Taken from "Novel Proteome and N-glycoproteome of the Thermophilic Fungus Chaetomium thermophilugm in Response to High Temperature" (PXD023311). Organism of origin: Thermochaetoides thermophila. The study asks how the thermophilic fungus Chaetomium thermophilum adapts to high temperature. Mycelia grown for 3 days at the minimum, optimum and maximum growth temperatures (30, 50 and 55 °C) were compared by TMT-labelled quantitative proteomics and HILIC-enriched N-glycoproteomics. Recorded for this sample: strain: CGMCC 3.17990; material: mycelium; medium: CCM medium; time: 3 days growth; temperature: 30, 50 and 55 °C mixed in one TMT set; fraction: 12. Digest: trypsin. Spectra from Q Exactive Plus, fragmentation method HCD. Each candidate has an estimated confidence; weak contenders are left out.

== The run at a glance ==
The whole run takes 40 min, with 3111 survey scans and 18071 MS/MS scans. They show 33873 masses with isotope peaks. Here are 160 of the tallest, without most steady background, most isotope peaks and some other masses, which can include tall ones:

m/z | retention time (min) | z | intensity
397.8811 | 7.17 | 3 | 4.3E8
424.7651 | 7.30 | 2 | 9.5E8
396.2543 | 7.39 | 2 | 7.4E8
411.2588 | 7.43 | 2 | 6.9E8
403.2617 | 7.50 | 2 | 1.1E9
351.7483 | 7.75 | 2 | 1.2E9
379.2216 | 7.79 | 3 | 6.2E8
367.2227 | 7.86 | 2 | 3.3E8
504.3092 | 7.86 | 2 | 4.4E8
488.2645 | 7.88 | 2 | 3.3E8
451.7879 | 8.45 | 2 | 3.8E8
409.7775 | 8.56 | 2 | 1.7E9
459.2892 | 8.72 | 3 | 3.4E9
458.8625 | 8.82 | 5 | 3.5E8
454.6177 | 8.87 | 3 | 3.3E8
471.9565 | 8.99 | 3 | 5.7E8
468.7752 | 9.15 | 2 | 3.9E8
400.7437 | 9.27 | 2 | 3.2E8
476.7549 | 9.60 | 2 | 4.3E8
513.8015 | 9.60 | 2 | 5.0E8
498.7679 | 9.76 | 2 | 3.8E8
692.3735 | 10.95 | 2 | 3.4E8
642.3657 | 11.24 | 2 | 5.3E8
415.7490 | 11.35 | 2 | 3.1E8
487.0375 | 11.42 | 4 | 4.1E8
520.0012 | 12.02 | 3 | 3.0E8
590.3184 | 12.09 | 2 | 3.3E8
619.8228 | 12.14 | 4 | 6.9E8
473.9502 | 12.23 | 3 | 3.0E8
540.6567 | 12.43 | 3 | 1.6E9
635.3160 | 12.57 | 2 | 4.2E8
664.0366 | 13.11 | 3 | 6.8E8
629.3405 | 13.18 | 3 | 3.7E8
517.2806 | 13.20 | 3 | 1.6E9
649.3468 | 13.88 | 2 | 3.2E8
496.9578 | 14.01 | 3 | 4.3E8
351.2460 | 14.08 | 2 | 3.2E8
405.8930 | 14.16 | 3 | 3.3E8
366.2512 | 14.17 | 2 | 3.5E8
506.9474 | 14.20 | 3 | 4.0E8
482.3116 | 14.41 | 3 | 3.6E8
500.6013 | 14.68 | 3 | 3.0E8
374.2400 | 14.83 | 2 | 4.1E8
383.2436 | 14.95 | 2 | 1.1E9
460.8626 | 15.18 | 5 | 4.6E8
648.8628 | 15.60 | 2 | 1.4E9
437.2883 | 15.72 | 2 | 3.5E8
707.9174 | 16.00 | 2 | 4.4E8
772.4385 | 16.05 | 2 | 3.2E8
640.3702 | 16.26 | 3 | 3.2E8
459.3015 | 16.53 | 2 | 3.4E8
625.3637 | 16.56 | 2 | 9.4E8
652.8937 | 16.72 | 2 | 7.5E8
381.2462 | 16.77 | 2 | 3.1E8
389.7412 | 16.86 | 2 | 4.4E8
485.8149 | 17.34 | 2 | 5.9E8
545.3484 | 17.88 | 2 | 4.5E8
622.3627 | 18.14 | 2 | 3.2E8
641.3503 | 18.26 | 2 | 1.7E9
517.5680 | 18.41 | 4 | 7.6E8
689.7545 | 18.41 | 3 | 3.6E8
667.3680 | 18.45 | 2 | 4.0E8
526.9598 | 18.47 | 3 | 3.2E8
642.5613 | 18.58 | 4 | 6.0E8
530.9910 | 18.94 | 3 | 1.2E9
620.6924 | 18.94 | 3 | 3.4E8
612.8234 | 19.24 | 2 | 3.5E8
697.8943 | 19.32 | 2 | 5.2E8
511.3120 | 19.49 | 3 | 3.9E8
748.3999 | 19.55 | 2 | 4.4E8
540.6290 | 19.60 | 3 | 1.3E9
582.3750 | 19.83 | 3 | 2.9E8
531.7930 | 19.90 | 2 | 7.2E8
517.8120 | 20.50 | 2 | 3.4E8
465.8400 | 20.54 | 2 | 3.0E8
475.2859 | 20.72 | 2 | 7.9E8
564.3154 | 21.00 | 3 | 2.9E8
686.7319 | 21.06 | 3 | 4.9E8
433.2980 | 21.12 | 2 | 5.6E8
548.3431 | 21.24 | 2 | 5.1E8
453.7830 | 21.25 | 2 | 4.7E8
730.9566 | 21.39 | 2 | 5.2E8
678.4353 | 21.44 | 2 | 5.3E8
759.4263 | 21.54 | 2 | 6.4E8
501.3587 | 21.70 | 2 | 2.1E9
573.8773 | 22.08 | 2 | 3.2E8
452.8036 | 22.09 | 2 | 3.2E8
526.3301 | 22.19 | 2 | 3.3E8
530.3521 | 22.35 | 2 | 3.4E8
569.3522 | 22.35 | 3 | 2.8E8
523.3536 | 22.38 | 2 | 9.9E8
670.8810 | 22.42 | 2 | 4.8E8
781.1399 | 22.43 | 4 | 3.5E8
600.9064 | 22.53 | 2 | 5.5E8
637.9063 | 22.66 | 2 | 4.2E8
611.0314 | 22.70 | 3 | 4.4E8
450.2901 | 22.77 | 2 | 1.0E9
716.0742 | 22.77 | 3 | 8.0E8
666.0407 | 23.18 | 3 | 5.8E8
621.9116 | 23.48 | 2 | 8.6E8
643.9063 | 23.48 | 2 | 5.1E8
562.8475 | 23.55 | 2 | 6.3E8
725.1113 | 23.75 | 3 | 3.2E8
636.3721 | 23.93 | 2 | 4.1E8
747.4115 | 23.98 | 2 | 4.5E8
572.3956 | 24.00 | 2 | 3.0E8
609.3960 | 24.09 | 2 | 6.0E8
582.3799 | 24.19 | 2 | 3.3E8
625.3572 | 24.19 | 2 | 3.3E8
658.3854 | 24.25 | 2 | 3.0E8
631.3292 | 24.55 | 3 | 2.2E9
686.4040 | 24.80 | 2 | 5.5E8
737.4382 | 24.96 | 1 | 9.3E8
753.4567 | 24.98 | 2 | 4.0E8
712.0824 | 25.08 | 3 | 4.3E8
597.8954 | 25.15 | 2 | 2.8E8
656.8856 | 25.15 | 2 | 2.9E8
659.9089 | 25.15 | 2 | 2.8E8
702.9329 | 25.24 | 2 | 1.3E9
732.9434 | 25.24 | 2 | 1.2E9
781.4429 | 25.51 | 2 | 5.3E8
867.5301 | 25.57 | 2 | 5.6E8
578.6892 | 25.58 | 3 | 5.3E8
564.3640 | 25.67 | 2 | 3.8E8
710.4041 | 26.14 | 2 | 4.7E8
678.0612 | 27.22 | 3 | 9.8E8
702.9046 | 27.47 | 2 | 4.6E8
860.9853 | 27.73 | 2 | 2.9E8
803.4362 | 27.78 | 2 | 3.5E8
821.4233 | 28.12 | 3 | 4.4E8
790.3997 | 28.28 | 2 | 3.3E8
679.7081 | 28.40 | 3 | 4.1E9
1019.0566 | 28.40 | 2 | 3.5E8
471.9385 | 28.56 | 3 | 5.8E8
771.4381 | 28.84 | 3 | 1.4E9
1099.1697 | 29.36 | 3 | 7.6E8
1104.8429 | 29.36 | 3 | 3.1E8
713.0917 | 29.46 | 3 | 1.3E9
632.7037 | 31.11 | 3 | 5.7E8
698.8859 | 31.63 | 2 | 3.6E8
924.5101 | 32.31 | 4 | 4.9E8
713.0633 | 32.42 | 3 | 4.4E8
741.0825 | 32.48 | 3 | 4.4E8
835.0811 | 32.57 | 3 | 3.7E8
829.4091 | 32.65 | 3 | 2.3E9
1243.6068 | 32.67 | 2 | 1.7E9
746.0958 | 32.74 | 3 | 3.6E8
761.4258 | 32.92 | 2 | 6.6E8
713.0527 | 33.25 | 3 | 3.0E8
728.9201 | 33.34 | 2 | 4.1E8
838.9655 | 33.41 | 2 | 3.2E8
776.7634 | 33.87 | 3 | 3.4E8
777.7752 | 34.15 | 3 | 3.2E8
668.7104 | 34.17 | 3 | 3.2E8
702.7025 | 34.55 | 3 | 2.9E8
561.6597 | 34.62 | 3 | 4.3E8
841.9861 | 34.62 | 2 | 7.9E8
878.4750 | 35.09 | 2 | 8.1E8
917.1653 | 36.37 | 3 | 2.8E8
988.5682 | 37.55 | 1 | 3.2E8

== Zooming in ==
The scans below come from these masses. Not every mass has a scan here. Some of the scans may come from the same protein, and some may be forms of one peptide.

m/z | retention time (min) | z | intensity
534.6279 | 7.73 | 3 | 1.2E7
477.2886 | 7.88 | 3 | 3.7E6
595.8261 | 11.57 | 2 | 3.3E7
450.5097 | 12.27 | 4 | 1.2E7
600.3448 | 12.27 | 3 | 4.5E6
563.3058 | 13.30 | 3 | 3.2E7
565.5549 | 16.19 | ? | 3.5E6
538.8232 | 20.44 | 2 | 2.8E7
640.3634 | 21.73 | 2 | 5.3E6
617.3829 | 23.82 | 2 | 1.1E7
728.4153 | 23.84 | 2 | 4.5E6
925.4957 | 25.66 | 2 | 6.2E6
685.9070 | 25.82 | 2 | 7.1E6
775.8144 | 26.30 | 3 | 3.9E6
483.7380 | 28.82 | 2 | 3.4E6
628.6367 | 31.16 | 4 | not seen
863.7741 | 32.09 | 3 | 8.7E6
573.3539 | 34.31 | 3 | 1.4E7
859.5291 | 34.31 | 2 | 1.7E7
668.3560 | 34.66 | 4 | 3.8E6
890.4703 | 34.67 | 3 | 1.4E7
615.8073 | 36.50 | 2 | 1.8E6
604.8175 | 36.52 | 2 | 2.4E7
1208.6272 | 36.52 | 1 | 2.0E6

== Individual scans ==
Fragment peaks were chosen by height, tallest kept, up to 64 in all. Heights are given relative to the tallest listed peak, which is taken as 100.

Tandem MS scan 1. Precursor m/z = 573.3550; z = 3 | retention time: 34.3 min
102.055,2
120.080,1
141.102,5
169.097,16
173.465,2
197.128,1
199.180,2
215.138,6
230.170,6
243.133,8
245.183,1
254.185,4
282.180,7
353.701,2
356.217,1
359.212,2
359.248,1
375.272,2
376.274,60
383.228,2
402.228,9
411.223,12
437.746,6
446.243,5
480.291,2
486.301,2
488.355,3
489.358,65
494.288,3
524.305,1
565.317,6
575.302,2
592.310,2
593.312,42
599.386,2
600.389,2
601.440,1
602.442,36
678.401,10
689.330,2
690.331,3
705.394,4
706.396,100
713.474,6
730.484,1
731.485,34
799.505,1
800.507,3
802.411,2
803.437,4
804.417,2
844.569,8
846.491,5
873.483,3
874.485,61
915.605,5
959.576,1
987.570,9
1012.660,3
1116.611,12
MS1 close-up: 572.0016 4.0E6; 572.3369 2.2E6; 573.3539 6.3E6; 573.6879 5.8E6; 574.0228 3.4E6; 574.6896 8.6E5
Rank 1: [TMT6plex]-ESFIPAIELLK[TMT6plex]
Estimated confidence: 0.99
From: Uncharacterized protein (CTHT_0036110, G0S7A0, Chaetomium thermophilum)
Ions assigned: 102.055 imm. E, 120.080 imm. F, 141.102 internal PA-CO, 169.097 internal PA, 215.138 internal IE-CO, 230.170 whole tag, 243.133 internal IE, 245.183 y2²⁺, 282.180 internal IPA, 356.217 internal IEL, 359.212 b1, 359.248 y1-NH3, 376.274 y1, 411.223 internal PAIE, 446.243 b2, 489.358 y2, 524.305 internal PAIEL, 565.317 a3, 575.302 b3-H2O, 593.312 b3, 602.442 y3, 678.401 a4, 706.396 b4, 713.474 y4-H2O, 731.485 y4, 844.569 y5, 846.491 a6, 874.485 b6, 915.605 y6, 959.576 a7, 987.570 b7, 1012.660 y7, 1116.611 b8
Apparently also in the isolation window: [TMT6plex]-DESAGLISLLTLPR/3 at m/z 572.00, with 486.301 y4, 599.386 y5, 689.330 b5, 799.505 y7, 802.411 b6

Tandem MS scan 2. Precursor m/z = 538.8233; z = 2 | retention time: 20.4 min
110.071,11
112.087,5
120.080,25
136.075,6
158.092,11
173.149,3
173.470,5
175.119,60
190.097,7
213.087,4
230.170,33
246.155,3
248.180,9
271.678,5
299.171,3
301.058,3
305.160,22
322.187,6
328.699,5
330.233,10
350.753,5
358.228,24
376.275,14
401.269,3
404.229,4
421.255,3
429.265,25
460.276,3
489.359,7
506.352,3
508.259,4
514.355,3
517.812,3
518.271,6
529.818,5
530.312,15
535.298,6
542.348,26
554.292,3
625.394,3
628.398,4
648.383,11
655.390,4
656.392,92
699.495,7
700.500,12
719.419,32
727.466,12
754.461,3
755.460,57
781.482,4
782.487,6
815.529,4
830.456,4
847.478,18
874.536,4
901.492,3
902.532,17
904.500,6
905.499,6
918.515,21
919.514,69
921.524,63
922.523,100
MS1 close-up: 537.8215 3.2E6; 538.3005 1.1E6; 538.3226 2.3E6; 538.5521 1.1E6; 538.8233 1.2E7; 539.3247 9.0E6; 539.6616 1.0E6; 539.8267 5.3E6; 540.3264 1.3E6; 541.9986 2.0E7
Rank 1: [TMT6plex]-QALNVFR
Estimated confidence: 0.99
From: Tryptophan synthase (CTHT_0000630, G0RYU7, Chaetomium thermophilum)
Ions assigned: 112.087 imm. R-NH3, 120.080 imm. F, 158.092 y1-NH3, 175.119 y1, 230.170 whole tag, 299.171 internal ALN, 305.160 y2-NH3, 322.187 y2, 330.233 a1, 358.228 b1, 401.269 a2, 404.229 y3-NH3, 421.255 y3, 429.265 b2, 514.355 a3, 518.271 y4-NH3, 529.818 p-H2O²⁺, 530.312 p-NH3²⁺, 535.298 y4, 542.348 b3, 628.398 a4, 648.383 y5, 656.392 b4, 719.419 y6, 727.466 a5, 755.460 b5, 874.536 a6, 902.532 b6

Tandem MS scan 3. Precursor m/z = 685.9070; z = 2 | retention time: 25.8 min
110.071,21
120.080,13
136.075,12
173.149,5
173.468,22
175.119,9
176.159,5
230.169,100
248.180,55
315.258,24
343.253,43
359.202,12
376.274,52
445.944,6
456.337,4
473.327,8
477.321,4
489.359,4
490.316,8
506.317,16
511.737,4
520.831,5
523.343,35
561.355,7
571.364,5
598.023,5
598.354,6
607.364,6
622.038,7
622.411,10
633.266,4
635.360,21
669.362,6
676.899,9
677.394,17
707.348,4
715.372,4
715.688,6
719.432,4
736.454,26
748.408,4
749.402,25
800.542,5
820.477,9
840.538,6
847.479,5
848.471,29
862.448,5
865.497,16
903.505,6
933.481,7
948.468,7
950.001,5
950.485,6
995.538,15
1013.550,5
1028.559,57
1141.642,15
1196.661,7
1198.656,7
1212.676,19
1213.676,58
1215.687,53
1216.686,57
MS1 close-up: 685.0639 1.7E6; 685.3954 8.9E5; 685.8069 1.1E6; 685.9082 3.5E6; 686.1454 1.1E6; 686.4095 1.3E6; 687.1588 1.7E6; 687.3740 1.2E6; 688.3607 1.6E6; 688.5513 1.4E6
Rank 1: [TMT6plex]-IYQ[Deamidated]NVFK[TMT6plex]
Estimated confidence: 0.99
From: Citrate synthase (CTHT_0008530, G0S029, Chaetomium thermophilum)
Ions assigned: 120.080 imm. F, 136.075 imm. Y, 230.169 whole tag, 315.258 a1, 343.253 b1, 376.274 y1, 506.317 b2, 523.343 y2, 607.364 a3, 622.411 y3, 635.360 b3, 676.899 p-H2O²⁺, 677.394 p-NH3²⁺, 719.432 y4-NH3, 736.454 y4, 749.402 b4, 820.477 a5, 848.471 b5, 865.497 y5, 995.538 b6, 1028.559 y6

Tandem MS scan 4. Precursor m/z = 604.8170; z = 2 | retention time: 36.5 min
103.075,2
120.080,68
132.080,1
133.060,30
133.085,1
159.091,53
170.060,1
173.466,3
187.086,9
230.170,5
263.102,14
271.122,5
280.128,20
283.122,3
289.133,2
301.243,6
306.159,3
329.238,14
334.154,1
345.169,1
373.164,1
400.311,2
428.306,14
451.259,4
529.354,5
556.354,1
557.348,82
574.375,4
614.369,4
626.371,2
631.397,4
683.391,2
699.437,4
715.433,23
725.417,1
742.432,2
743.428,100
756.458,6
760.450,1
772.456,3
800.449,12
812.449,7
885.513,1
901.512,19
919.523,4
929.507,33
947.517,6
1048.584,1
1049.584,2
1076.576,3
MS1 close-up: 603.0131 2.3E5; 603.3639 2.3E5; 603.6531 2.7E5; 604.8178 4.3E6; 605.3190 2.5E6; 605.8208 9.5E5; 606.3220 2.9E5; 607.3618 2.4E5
Rank 1: [TMT6plex]-VVEWWFN
Estimated confidence: 0.99
From: Aldehyde-forming enzyme-like protein (CTHT_0050960, G0SD93, Chaetomium thermophilum)
Ions assigned: 120.080 imm. F, 133.060 y1, 159.091 imm. W, 230.170 whole tag, 263.102 y2-NH3, 280.128 y2, 301.243 a1, 306.159 internal WF-CO, 329.238 b1, 334.154 internal WF, 345.169 internal WW-CO, 373.164 internal WW, 400.311 a2, 428.306 b2, 529.354 a3, 557.348 b3, 715.433 a4, 725.417 b4-H2O, 743.428 b4, 901.512 a5, 929.507 b5, 1048.584 a6, 1049.584 a6 M+1, 1076.576 b6

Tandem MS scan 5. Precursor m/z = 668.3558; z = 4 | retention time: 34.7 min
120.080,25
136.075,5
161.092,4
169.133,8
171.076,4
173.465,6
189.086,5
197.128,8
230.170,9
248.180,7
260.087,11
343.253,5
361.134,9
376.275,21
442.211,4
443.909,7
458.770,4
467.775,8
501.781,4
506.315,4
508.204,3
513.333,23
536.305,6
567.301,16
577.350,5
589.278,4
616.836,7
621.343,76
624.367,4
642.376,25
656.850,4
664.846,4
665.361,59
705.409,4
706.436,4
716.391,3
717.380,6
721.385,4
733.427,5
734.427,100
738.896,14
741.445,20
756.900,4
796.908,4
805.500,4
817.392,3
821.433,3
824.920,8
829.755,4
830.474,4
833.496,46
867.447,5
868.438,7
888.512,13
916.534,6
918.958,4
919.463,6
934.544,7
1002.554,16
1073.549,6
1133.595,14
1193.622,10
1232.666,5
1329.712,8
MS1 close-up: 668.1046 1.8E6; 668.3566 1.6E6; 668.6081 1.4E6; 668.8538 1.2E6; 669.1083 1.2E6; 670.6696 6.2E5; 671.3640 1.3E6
Rank 1: [TMT6plex]-LYDLVTSGDFPVMNFVEHK[TMT6plex] picked at isotope +1
Estimated confidence: 0.99
From: Peroxin-7 (CTHT_0033090, G0S5I6, Chaetomium thermophilum)
Ions assigned: 120.080 imm. F, 136.075 imm. Y, 161.092 internal TS-CO, 169.133 internal PV-CO, 171.076 internal TS-H2O, 189.086 internal TS, 197.128 internal PV, 230.170 whole tag, 260.087 internal SGD, 343.253 b1, 361.134 internal TSGD, 376.275 y1, 442.211 internal PVMN, 443.909 y9³⁺, 501.781 y6²⁺, 506.315 b2, 513.333 y2, 567.301 y7²⁺, 589.278 internal PVMNF, 616.836 y8²⁺, 621.343 b3, 624.367 y3-H2O, 642.376 y3, 656.850 y9-NH3²⁺, 665.361 y9²⁺, 706.436 a4, 734.427 b4, 738.896 y10²⁺, 741.445 y4, 805.500 a5, 824.920 y12²⁺, 833.496 b5, 868.438 y13²⁺, 888.512 y5, 916.534 b6-H2O, 918.958 y14²⁺, 919.463 y14²⁺ M+1, 934.544 b6, 1002.554 y6, 1073.549 y17-H2O²⁺, 1133.595 y7, 1193.622 b9, 1232.666 y8, 1329.712 y9

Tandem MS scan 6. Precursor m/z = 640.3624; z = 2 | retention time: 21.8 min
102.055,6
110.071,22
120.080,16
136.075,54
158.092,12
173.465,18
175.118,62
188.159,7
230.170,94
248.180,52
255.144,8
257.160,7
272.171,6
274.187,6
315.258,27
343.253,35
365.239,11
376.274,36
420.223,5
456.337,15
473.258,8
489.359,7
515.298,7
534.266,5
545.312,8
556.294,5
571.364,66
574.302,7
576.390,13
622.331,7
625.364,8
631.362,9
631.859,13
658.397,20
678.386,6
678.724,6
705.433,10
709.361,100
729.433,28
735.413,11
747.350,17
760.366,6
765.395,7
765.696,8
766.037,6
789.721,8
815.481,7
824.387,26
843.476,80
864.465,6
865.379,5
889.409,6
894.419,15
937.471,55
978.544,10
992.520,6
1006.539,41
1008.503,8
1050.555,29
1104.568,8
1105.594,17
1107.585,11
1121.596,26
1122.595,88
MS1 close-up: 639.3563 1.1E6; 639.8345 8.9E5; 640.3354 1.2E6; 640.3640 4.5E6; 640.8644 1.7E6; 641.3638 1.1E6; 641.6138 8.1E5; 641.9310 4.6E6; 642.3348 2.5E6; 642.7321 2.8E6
Rank 1: [TMT6plex]-LLDSANYVR
Estimated confidence: 0.99
From: Protein-serine/threonine kinase (CTHT_0061220, G0SF91, Chaetomium thermophilum)
Ions assigned: 136.075 imm. Y, 158.092 y1-NH3, 175.118 y1, 230.170 whole tag, 257.160 y2-NH3, 274.187 y2, 315.258 a1, 343.253 b1, 420.223 y3-NH3, 456.337 b2, 534.266 y4-NH3, 571.364 b3, 622.331 y5, 631.362 p-H2O²⁺, 631.859 p-H2O²⁺ M+1, 658.397 b4, 709.361 y6, 729.433 b5, 815.481 a6, 824.387 y7, 843.476 b6, 937.471 y8, 978.544 a7, 1006.539 b7

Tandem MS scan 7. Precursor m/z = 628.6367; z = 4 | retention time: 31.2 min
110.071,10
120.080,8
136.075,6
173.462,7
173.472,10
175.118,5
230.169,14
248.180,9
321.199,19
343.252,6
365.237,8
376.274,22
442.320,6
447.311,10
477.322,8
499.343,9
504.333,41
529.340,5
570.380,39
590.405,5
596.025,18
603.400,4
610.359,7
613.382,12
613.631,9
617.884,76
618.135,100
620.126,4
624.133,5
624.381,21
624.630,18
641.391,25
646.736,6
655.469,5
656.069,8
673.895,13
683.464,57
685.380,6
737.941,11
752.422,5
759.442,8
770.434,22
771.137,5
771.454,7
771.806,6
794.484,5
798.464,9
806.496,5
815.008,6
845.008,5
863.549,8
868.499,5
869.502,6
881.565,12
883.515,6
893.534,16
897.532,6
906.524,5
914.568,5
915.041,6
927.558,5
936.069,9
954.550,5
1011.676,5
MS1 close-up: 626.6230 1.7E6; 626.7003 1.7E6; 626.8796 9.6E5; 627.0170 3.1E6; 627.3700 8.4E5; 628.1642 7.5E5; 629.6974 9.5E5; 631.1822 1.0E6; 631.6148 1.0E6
Rank 1: unidentified

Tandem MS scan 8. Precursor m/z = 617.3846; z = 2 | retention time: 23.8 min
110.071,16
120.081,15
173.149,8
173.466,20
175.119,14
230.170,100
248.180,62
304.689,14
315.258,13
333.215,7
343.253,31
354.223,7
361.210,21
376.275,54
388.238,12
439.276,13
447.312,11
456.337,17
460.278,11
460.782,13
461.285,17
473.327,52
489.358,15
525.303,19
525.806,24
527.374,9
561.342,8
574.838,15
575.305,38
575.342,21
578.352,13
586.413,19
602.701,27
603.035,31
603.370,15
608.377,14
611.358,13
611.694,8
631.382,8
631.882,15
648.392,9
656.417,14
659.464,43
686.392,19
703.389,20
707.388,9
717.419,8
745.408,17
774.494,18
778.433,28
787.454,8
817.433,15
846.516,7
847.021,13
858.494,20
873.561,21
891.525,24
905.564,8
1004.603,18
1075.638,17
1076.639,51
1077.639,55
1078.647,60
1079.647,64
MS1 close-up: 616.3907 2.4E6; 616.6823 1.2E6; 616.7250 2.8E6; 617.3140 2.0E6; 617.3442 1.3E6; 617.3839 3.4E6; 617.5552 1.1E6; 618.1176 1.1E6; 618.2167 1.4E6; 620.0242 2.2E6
Rank 1: [TMT6plex]-LIAEMAK[TMT6plex]
Estimated confidence: 0.85
Could also be: another sequence or form (0.15)
From: Putative kinesin family protein (CTHT_0004430, G0RZW3, Chaetomium thermophilum)
Ions assigned: 230.170 whole tag, 315.258 a1, 343.253 b1, 376.275 y1, 447.312 y2, 456.337 b2, 527.374 b3, 578.352 y3, 608.377 p-H2O²⁺, 656.417 b4, 707.388 y4, 778.433 y5, 787.454 b5, 858.494 b6

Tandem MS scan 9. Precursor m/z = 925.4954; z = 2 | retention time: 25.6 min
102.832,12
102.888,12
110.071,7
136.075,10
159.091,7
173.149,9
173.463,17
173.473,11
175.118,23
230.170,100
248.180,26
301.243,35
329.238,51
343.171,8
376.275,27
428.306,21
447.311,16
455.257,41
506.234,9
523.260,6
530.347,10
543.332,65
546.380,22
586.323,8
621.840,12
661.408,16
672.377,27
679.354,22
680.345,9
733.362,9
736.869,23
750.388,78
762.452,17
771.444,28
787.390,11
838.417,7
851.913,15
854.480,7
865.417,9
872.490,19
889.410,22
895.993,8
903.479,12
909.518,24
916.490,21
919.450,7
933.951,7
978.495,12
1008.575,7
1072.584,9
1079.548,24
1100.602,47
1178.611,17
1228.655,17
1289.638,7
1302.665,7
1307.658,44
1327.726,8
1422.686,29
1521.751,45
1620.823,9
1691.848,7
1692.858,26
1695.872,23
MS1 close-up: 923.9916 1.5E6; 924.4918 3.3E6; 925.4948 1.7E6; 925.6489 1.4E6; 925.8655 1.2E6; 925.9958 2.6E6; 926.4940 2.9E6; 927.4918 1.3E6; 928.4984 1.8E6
Rank 1: [TMT6plex]-VVDQ[Deamidated]VTLDQVYGGAR
Estimated confidence: 0.99
From: Citrate synthase (CTHT_0008530, G0S029, Chaetomium thermophilum)
Ions assigned: 136.075 imm. Y, 175.118 y1, 230.170 whole tag, 301.243 a1, 329.238 b1, 343.171 y4-NH3, 428.306 b2, 506.234 y5-NH3, 523.260 y5, 543.332 b3, 672.377 b4, 733.362 y7-NH3, 750.388 y7, 771.444 b5, 854.480 b6-H2O, 865.417 y8, 872.490 b6, 916.490 p-H2O²⁺, 978.495 y9, 1079.548 y10, 1100.602 b8, 1178.611 y11, 1228.655 b9, 1289.638 y12-H2O, 1307.658 y12, 1327.726 b10, 1422.686 y13, 1521.751 y14

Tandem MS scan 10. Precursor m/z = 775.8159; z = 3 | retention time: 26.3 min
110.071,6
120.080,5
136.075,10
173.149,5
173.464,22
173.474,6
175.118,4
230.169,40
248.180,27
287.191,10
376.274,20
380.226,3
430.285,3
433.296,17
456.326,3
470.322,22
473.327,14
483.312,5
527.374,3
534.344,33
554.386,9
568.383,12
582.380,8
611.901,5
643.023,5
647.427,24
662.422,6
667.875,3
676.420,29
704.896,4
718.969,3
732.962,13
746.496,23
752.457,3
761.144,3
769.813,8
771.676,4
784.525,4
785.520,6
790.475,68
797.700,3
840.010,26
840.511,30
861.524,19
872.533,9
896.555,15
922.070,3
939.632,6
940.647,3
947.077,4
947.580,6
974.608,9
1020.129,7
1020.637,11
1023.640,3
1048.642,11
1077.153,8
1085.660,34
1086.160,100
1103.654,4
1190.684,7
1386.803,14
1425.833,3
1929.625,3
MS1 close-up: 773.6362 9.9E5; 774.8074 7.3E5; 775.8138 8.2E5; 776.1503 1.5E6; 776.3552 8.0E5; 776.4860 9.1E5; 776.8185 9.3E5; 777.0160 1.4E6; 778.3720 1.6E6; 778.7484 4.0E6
Rank 1: [TMT6plex]-GPVVK[TMT6plex]PVSEIDVITGK[TMT6plex]
Estimated confidence: 0.99
From: Amino acid permease/ SLC12A domain-containing protein (CTHT_0055510, G0SC12, Chaetomium thermophilum)
Ions assigned: 230.169 whole tag, 287.191 b1, 376.274 y1, 433.296 y2, 470.322 b5²⁺, 483.312 b3, 534.344 y3, 554.386 a4, 568.383 b7²⁺, 582.380 b4, 611.901 b8²⁺, 647.427 y4, 676.420 b9²⁺, 732.962 b10²⁺, 746.496 y5, 769.813 p-H2O³⁺, 790.475 b11²⁺, 840.010 b12²⁺, 840.511 b12²⁺ M+1, 861.524 y6, 872.533 y12²⁺, 896.555 b13²⁺, 922.070 y13²⁺, 939.632 b5, 947.077 b14²⁺, 947.580 b14²⁺ M+1, 974.608 y7, 1020.129 y15²⁺, 1020.637 y15²⁺ M+1, 1103.654 y8, 1190.684 y9, 1386.803 y11

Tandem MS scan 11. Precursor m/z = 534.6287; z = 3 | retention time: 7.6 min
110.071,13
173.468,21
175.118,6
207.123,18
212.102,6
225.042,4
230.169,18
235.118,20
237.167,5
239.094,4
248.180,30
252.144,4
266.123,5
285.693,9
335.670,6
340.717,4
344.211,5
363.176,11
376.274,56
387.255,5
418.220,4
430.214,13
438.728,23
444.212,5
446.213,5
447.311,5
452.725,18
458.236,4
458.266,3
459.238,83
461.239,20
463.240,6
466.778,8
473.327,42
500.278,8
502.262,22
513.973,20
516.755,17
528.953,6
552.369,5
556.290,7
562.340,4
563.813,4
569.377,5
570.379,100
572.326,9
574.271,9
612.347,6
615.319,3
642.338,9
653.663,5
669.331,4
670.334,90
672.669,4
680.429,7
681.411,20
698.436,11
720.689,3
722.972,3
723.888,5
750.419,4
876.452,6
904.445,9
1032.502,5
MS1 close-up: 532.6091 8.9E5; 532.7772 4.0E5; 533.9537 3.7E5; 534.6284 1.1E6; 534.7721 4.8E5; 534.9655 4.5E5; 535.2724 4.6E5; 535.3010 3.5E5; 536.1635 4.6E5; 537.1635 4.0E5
Rank 1: [TMT6plex]-NDPNPHQPPK[TMT6plex]
Estimated confidence: 0.99
From: PH domain-containing protein (CTHT_0011800, G0S0Z6, Chaetomium thermophilum)
Ions assigned: 110.071 imm. H, 207.123 internal PH-CO, 212.102 internal PN, 230.169 whole tag, 235.118 internal PH, 237.167 y2²⁺, 266.123 internal HQ, 285.693 y3²⁺, 344.211 b1, 363.176 internal PHQ, 376.274 y1, 444.212 b6-NH3²⁺, 446.213 internal PNPH, 452.725 b6²⁺, 458.266 y6-NH3²⁺, 459.238 b2, 466.778 y6²⁺, 473.327 y2, 516.755 b7²⁺, 528.953 p-NH3³⁺, 552.369 y3-H2O, 556.290 b3, 563.813 y8-NH3²⁺, 570.379 y3, 572.326 y8²⁺, 574.271 internal PNPHQ, 642.338 a4, 670.334 b4, 680.429 y4-H2O, 681.411 y4-NH3, 698.436 y4, 876.452 a6, 904.445 b6, 1032.502 b7

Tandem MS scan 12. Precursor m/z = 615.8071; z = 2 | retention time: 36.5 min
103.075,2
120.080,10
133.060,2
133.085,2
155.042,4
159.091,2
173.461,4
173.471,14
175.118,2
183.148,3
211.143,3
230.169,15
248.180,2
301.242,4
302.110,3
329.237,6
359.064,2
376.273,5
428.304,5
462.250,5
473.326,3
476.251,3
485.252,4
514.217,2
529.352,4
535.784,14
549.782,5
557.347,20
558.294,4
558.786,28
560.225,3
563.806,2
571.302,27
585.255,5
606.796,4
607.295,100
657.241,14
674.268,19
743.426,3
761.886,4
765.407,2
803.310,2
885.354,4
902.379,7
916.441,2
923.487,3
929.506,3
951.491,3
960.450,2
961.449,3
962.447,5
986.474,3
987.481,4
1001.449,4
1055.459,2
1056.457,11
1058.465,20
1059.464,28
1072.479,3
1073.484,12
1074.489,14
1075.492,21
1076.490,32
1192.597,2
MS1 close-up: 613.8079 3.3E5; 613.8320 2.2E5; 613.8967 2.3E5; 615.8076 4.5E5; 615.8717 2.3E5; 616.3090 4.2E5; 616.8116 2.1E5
Rank 1: unknown

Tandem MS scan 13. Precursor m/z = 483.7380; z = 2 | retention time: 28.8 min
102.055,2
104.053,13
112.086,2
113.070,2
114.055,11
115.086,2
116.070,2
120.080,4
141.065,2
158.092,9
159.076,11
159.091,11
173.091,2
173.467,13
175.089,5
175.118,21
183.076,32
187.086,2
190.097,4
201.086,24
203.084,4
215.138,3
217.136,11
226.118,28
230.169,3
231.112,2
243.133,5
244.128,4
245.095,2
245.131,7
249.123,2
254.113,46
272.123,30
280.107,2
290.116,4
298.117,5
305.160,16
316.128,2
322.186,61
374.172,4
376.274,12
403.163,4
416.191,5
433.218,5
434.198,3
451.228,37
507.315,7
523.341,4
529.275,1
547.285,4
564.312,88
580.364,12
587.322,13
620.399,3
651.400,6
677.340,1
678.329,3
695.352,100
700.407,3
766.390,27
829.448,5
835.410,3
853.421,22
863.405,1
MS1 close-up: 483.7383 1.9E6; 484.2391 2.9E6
Rank 1: [Acetyl]-ASAMLEFR
Estimated confidence: 0.99
From: Peroxin-7 (CTHT_0033090, G0S5I6, Chaetomium thermophilum)
Ions assigned: 102.055 imm. E, 104.053 imm. M, 112.086 imm. R-NH3, 114.055 b1, 120.080 imm. F, 141.065 internal SA-H2O, 158.092 y1-NH3, 159.076 internal SA, 173.091 a2, 175.089 internal AM-CO, 175.118 y1, 183.076 b2-H2O, 201.086 b2, 203.084 internal AM, 215.138 internal LE-CO, 217.136 internal ML-CO, 243.133 internal LE, 244.128 a3, 245.131 internal ML, 254.113 b3-H2O, 272.123 b3, 290.116 internal SAM, 305.160 y2-NH3, 322.186 y2, 374.172 internal MLE, 403.163 b4, 433.218 y3-H2O, 434.198 y3-NH3, 451.228 y3, 547.285 y4-NH3, 564.312 y4, 677.340 y5-H2O, 678.329 y5-NH3, 695.352 y5, 766.390 y6, 835.410 y7-H2O, 853.421 y7
Apparently also in the isolation window: [TMT6plex]-ELDIELMK[TMT6plex]/3 at m/z 483.62, with 376.274 y1, 507.315 y2, 587.322 b3, 620.399 y3, 700.407 b4, 829.448 b5

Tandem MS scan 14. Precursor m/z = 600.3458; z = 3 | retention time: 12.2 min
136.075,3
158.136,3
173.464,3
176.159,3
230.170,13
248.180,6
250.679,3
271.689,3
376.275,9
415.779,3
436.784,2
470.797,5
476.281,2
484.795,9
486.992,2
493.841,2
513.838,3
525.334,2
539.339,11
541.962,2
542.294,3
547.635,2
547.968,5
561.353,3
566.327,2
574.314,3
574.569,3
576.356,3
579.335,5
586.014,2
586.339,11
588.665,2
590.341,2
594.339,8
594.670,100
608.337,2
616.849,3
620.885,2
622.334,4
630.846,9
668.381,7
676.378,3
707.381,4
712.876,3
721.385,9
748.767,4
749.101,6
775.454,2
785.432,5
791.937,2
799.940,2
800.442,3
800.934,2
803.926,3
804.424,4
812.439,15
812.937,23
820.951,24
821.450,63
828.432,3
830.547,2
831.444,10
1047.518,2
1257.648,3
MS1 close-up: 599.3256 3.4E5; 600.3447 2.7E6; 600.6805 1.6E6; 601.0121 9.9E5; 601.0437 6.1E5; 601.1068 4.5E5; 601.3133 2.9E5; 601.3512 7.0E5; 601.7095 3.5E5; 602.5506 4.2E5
Rank 1: [TMT6plex]-RRPLSEYEYK[TMT6plex]
Estimated confidence: 0.99
From: Glutamate dehydrogenase (CTHT_0027970, G0S7F6, Chaetomium thermophilum)
Ions assigned: 136.075 imm. Y, 230.170 whole tag, 271.689 b2²⁺, 376.275 y1, 476.281 b6-NH3²⁺, 484.795 b6²⁺, 539.339 y2, 566.327 b7²⁺, 594.339 p-H2O³⁺, 594.670 p-NH3³⁺, 622.334 b8-NH3²⁺, 630.846 b8²⁺, 668.381 y3, 707.381 y9²⁺, 831.444 y4, 1047.518 y6, 1257.648 y8

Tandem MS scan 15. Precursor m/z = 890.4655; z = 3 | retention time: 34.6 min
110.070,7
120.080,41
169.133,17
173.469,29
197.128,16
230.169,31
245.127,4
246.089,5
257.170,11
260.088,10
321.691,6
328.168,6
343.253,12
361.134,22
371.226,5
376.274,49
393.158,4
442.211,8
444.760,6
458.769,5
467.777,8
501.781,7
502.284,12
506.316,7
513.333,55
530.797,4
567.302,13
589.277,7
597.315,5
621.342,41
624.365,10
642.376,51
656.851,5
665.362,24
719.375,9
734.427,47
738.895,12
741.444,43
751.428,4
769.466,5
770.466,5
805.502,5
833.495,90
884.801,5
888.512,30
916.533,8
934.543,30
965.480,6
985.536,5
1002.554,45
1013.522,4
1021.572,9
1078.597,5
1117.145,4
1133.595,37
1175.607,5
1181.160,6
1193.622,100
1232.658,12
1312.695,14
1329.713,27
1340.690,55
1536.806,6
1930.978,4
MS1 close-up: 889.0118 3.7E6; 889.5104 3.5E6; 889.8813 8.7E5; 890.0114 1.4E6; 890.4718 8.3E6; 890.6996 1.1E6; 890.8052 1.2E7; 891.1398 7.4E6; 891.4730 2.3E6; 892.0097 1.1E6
Rank 1: [TMT6plex]-LYDLVTSGDFPVMNFVEHK[TMT6plex]
Estimated confidence: 0.90
From: Peroxin-7 (CTHT_0033090, G0S5I6, Chaetomium thermophilum)
Ions assigned: 110.070 imm. H, 120.080 imm. F, 169.133 internal PV-CO, 197.128 internal PV, 230.169 whole tag, 245.127 internal FP, 246.089 internal MN, 257.170 y2²⁺, 260.088 internal SGD, 321.691 y3²⁺, 328.168 internal PVM, 343.253 b1, 361.134 internal TSGD, 371.226 y4²⁺, 376.274 y1, 393.158 internal MNF, 442.211 internal PVMN, 444.760 y5²⁺, 501.781 y6²⁺, 506.316 b2, 513.333 y2, 567.302 y7²⁺, 589.277 internal PVMNF, 621.342 b3, 624.365 y3-H2O, 642.376 y3, 656.851 y9-NH3²⁺, 665.362 y9²⁺, 734.427 b4, 738.895 y10²⁺, 741.444 y4, 805.502 a5, 833.495 b5, 884.801 p-NH3³⁺, 888.512 y5, 916.533 b6-H2O, 934.543 b6, 985.536 y6-NH3, 1002.554 y6, 1021.572 b7, 1078.597 b8, 1133.595 y7, 1175.607 b9-H2O, 1193.622 b9, 1232.658 y8, 1312.695 y9-NH3, 1329.713 y9, 1340.690 b10, 1536.806 b12

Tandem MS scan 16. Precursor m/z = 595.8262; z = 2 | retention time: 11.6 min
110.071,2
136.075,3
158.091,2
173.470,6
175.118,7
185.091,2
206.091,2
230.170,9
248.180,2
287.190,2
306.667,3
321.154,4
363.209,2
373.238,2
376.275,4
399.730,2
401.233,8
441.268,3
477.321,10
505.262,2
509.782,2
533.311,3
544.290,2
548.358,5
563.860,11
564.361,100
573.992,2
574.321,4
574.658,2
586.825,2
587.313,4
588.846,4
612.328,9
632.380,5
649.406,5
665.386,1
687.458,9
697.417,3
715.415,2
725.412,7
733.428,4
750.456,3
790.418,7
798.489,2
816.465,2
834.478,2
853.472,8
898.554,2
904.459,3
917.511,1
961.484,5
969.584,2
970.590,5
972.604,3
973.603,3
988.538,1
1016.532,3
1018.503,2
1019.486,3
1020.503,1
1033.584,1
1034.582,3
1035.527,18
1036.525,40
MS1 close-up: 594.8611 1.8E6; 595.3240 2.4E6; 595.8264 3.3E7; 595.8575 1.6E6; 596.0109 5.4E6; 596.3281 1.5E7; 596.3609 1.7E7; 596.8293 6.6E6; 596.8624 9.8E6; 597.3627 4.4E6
Rank 1: [TMT6plex]-GNPNLQYR
Estimated confidence: 0.99
From: catechol O-methyltransferase (CTHT_0037350, G0S7X6, Chaetomium thermophilum)
Ions assigned: 136.075 imm. Y, 158.091 y1-NH3, 175.118 y1, 230.170 whole tag, 287.190 b1, 321.154 y2-NH3, 373.238 a2, 401.233 b2, 586.825 p-H2O²⁺, 587.313 p-NH3²⁺, 612.328 b4, 697.417 a5, 725.412 b5, 790.418 y6, 853.472 b6, 904.459 y7, 988.538 a7, 1016.532 b7

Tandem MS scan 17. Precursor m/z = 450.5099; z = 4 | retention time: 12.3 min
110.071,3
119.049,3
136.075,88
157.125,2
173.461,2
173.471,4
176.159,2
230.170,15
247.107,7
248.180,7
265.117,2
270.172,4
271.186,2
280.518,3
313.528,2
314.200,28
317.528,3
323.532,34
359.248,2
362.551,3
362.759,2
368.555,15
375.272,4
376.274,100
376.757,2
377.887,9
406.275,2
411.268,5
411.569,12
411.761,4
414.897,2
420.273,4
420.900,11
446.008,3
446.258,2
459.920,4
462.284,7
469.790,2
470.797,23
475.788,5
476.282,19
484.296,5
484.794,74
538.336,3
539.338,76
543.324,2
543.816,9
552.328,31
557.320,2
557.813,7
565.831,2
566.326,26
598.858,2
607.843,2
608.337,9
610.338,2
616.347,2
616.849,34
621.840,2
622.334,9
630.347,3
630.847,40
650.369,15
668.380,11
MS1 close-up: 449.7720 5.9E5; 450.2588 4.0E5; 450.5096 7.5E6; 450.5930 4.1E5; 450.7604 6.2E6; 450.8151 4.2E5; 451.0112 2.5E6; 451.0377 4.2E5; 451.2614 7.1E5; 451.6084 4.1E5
Same neutral mass as scan 14, in a different charge state and at about the same time. The peaks in common include scan 14's b6²⁺, b7²⁺, b8²⁺, y1, y2 and y3.
Rank 1: [TMT6plex]-RRPLSEYEYK[TMT6plex]
Estimated confidence: 0.95
From: Glutamate dehydrogenase (CTHT_0027970, G0S7F6, Chaetomium thermophilum)
Ions assigned: 136.075 imm. Y, 230.170 whole tag, 270.172 y2²⁺, 280.518 b5³⁺, 323.532 b6³⁺, 359.248 y1-NH3, 376.274 y1, 376.757 b4²⁺, 377.887 b7³⁺, 411.268 b5-H2O²⁺, 411.761 b5-NH3²⁺, 420.273 b5²⁺, 420.900 b8³⁺, 446.008 p-H2O⁴⁺, 446.258 p-NH3⁴⁺, 475.788 b6-H2O²⁺, 476.282 b6-NH3²⁺, 484.794 b6²⁺, 539.338 y2, 557.320 b7-H2O²⁺, 557.813 b7-NH3²⁺, 566.326 b7²⁺, 621.840 b8-H2O²⁺, 622.334 b8-NH3²⁺, 630.847 b8²⁺, 650.369 y3-H2O, 668.380 y3

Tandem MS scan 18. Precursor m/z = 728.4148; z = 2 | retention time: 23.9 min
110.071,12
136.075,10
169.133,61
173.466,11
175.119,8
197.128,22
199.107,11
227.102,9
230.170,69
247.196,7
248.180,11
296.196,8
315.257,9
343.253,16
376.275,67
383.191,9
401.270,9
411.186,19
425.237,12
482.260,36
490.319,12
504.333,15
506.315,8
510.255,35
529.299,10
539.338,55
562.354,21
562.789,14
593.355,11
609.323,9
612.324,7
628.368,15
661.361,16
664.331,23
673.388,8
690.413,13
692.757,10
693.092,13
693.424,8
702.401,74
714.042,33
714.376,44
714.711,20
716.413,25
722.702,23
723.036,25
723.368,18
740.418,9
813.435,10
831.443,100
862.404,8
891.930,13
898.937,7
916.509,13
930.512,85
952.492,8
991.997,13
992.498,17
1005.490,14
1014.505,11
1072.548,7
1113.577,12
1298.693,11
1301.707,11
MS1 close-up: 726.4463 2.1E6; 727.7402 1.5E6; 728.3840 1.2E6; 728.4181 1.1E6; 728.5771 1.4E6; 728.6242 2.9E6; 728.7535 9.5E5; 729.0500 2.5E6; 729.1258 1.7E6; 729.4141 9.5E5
Rank 1: [TMT6plex]-IYSFPDAGK[TMT6plex]
Estimated confidence: 0.90
From: DNA damage-binding protein CMR1 (CTHT_0049270, G0SB86, Chaetomium thermophilum)
Ions assigned: 136.075 imm. Y, 230.170 whole tag, 315.257 a1, 343.253 b1, 376.275 y1, 504.333 y3, 506.315 b2, 593.355 b3, 716.413 y5, 740.418 b4, 952.492 b6, 1113.577 y8

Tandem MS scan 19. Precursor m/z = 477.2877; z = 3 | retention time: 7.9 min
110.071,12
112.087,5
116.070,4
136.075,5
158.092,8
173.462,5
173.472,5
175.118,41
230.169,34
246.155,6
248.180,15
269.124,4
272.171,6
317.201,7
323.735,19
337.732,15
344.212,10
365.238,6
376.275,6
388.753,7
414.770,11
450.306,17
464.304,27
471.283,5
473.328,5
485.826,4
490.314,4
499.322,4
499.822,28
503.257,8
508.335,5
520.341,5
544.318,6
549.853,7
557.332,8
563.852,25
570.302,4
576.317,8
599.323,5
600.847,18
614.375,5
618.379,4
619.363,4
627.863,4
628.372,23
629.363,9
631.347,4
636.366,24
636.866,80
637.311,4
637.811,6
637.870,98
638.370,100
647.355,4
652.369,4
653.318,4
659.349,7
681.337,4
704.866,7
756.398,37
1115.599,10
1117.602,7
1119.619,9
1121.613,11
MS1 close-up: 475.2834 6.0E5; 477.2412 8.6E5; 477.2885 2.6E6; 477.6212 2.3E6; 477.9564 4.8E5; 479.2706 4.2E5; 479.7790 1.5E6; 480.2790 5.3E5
Rank 1: [TMT6plex]-SK[TMT6plex]PGVAQER
Estimated confidence: 0.99
From: Dolichyl-phosphate-mannose--protein mannosyltransferase (CTHT_0011540, G0S0X1, Chaetomium thermophilum)
Ions assigned: 112.087 imm. R-NH3, 158.092 y1-NH3, 175.118 y1, 230.169 whole tag, 317.201 b1, 337.732 b2²⁺, 414.770 b4²⁺, 464.304 b5²⁺, 471.283 p-H2O³⁺, 499.822 b6²⁺, 503.257 y4, 557.332 y8²⁺, 563.852 b7²⁺, 619.363 b8-H2O²⁺, 628.372 b8²⁺, 659.349 y6, 756.398 y7

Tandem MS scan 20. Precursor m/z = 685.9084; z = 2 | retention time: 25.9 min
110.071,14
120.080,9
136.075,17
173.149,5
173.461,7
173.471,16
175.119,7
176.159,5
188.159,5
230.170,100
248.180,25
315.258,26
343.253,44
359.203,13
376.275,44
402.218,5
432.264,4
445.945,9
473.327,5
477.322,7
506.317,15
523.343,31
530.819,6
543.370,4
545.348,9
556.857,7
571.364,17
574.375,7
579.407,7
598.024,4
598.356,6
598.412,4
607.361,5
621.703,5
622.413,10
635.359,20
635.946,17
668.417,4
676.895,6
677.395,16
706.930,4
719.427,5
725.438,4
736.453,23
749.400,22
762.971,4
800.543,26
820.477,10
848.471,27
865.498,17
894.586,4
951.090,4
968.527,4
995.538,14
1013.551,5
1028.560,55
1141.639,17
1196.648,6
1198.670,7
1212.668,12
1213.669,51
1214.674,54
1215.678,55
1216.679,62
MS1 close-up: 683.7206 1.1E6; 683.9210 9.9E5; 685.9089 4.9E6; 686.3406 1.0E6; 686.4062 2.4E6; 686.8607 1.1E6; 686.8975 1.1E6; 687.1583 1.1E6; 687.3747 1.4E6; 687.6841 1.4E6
Same precursor as scan 3 and at about the same time. Recurring here: that scan's b5, b6, y1, y2, y3, y4, y5 and y6.
Rank 1: [TMT6plex]-IYQ[Deamidated]NVFK[TMT6plex]
Estimated confidence: 0.99
From: Citrate synthase (CTHT_0008530, G0S029, Chaetomium thermophilum)
Ions assigned: 120.080 imm. F, 136.075 imm. Y, 230.170 whole tag, 315.258 a1, 343.253 b1, 376.275 y1, 506.317 b2, 523.343 y2, 607.361 a3, 622.413 y3, 635.359 b3, 676.895 p-H2O²⁺, 677.395 p-NH3²⁺, 719.427 y4-NH3, 736.453 y4, 749.400 b4, 820.477 a5, 848.471 b5, 865.498 y5, 995.538 b6, 1028.560 y6

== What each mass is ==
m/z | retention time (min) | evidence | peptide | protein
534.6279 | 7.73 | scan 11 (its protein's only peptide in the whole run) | [TMT6plex]-NDPNPHQPPK[TMT6plex] | PH domain-containing protein (G0S0Z6) (rests on one peptide)
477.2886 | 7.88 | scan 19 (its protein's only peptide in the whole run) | [TMT6plex]-SK[TMT6plex]PGVAQER | Dolichyl-phosphate-mannose--protein mannosyltransferase (G0S0X1) (rests on one peptide)
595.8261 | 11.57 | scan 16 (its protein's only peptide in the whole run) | [TMT6plex]-GNPNLQYR | catechol O-methyltransferase (G0S7X6) (rests on one peptide)
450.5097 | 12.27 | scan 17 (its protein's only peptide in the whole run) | [TMT6plex]-RRPLSEYEYK[TMT6plex] | Glutamate dehydrogenase (G0S7F6) (rests on one peptide)
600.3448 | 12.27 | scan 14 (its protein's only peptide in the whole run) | [TMT6plex]-RRPLSEYEYK[TMT6plex] | Glutamate dehydrogenase (G0S7F6) (rests on one peptide)
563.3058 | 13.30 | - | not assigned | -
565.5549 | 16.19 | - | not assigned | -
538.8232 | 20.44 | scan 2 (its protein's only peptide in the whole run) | [TMT6plex]-QALNVFR | Tryptophan synthase (G0RYU7) (rests on one peptide)
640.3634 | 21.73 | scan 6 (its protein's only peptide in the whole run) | [TMT6plex]-LLDSANYVR | Protein-serine/threonine kinase (G0SF91) (rests on one peptide)
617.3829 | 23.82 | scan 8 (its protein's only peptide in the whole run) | [TMT6plex]-LIAEMAK[TMT6plex] | Putative kinesin family protein (G0RZW3) (rests on one peptide)
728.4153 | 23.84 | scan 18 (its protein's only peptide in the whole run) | [TMT6plex]-IYSFPDAGK[TMT6plex] | DNA damage-binding protein CMR1 (G0SB86) (rests on one peptide)
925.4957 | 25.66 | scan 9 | [TMT6plex]-VVDQ[Deamidated]VTLDQVYGGAR | Citrate synthase (G0S029)
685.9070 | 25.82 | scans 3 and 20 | [TMT6plex]-IYQ[Deamidated]NVFK[TMT6plex] | Citrate synthase (G0S029)
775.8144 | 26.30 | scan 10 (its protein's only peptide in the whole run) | [TMT6plex]-GPVVK[TMT6plex]PVSEIDVITGK[TMT6plex] | Amino acid permease/ SLC12A domain-containing protein (G0SC12) (rests on one peptide)
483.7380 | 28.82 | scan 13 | [Acetyl]-ASAMLEFR | Peroxin-7 (G0S5I6)
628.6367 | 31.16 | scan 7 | not assigned | -
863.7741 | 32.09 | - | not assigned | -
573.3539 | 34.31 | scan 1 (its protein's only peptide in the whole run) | [TMT6plex]-ESFIPAIELLK[TMT6plex] | Uncharacterized protein (G0S7A0) (rests on one peptide)
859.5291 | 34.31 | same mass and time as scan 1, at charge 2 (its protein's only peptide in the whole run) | [TMT6plex]-ESFIPAIELLK[TMT6plex] | Uncharacterized protein (G0S7A0) (rests on one peptide)
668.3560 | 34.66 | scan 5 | [TMT6plex]-LYDLVTSGDFPVMNFVEHK[TMT6plex] picked at isotope +1 | Peroxin-7 (G0S5I6)
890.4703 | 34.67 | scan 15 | [TMT6plex]-LYDLVTSGDFPVMNFVEHK[TMT6plex] | Peroxin-7 (G0S5I6)
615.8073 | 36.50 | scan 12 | not assigned | -
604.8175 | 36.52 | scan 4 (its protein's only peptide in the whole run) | [TMT6plex]-VVEWWFN | Aldehyde-forming enzyme-like protein (G0SD93) (rests on one peptide)
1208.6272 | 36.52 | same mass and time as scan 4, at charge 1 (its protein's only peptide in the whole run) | [TMT6plex]-VVEWWFN | Aldehyde-forming enzyme-like protein (G0SD93) (rests on one peptide)

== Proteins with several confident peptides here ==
- Scans 3, 9 and 20: 2 peptides of Citrate synthase (CTHT_0008530, G0S029, Chaetomium thermophilum). These scans cover residues 68-82 and 225-231 of its 473 residues.
- Scans 5, 13 and 15: 2 peptides of Peroxin-7 (CTHT_0033090, G0S5I6, Chaetomium thermophilum). These scans cover residues 2-9 and 90-108 of its 341 residues.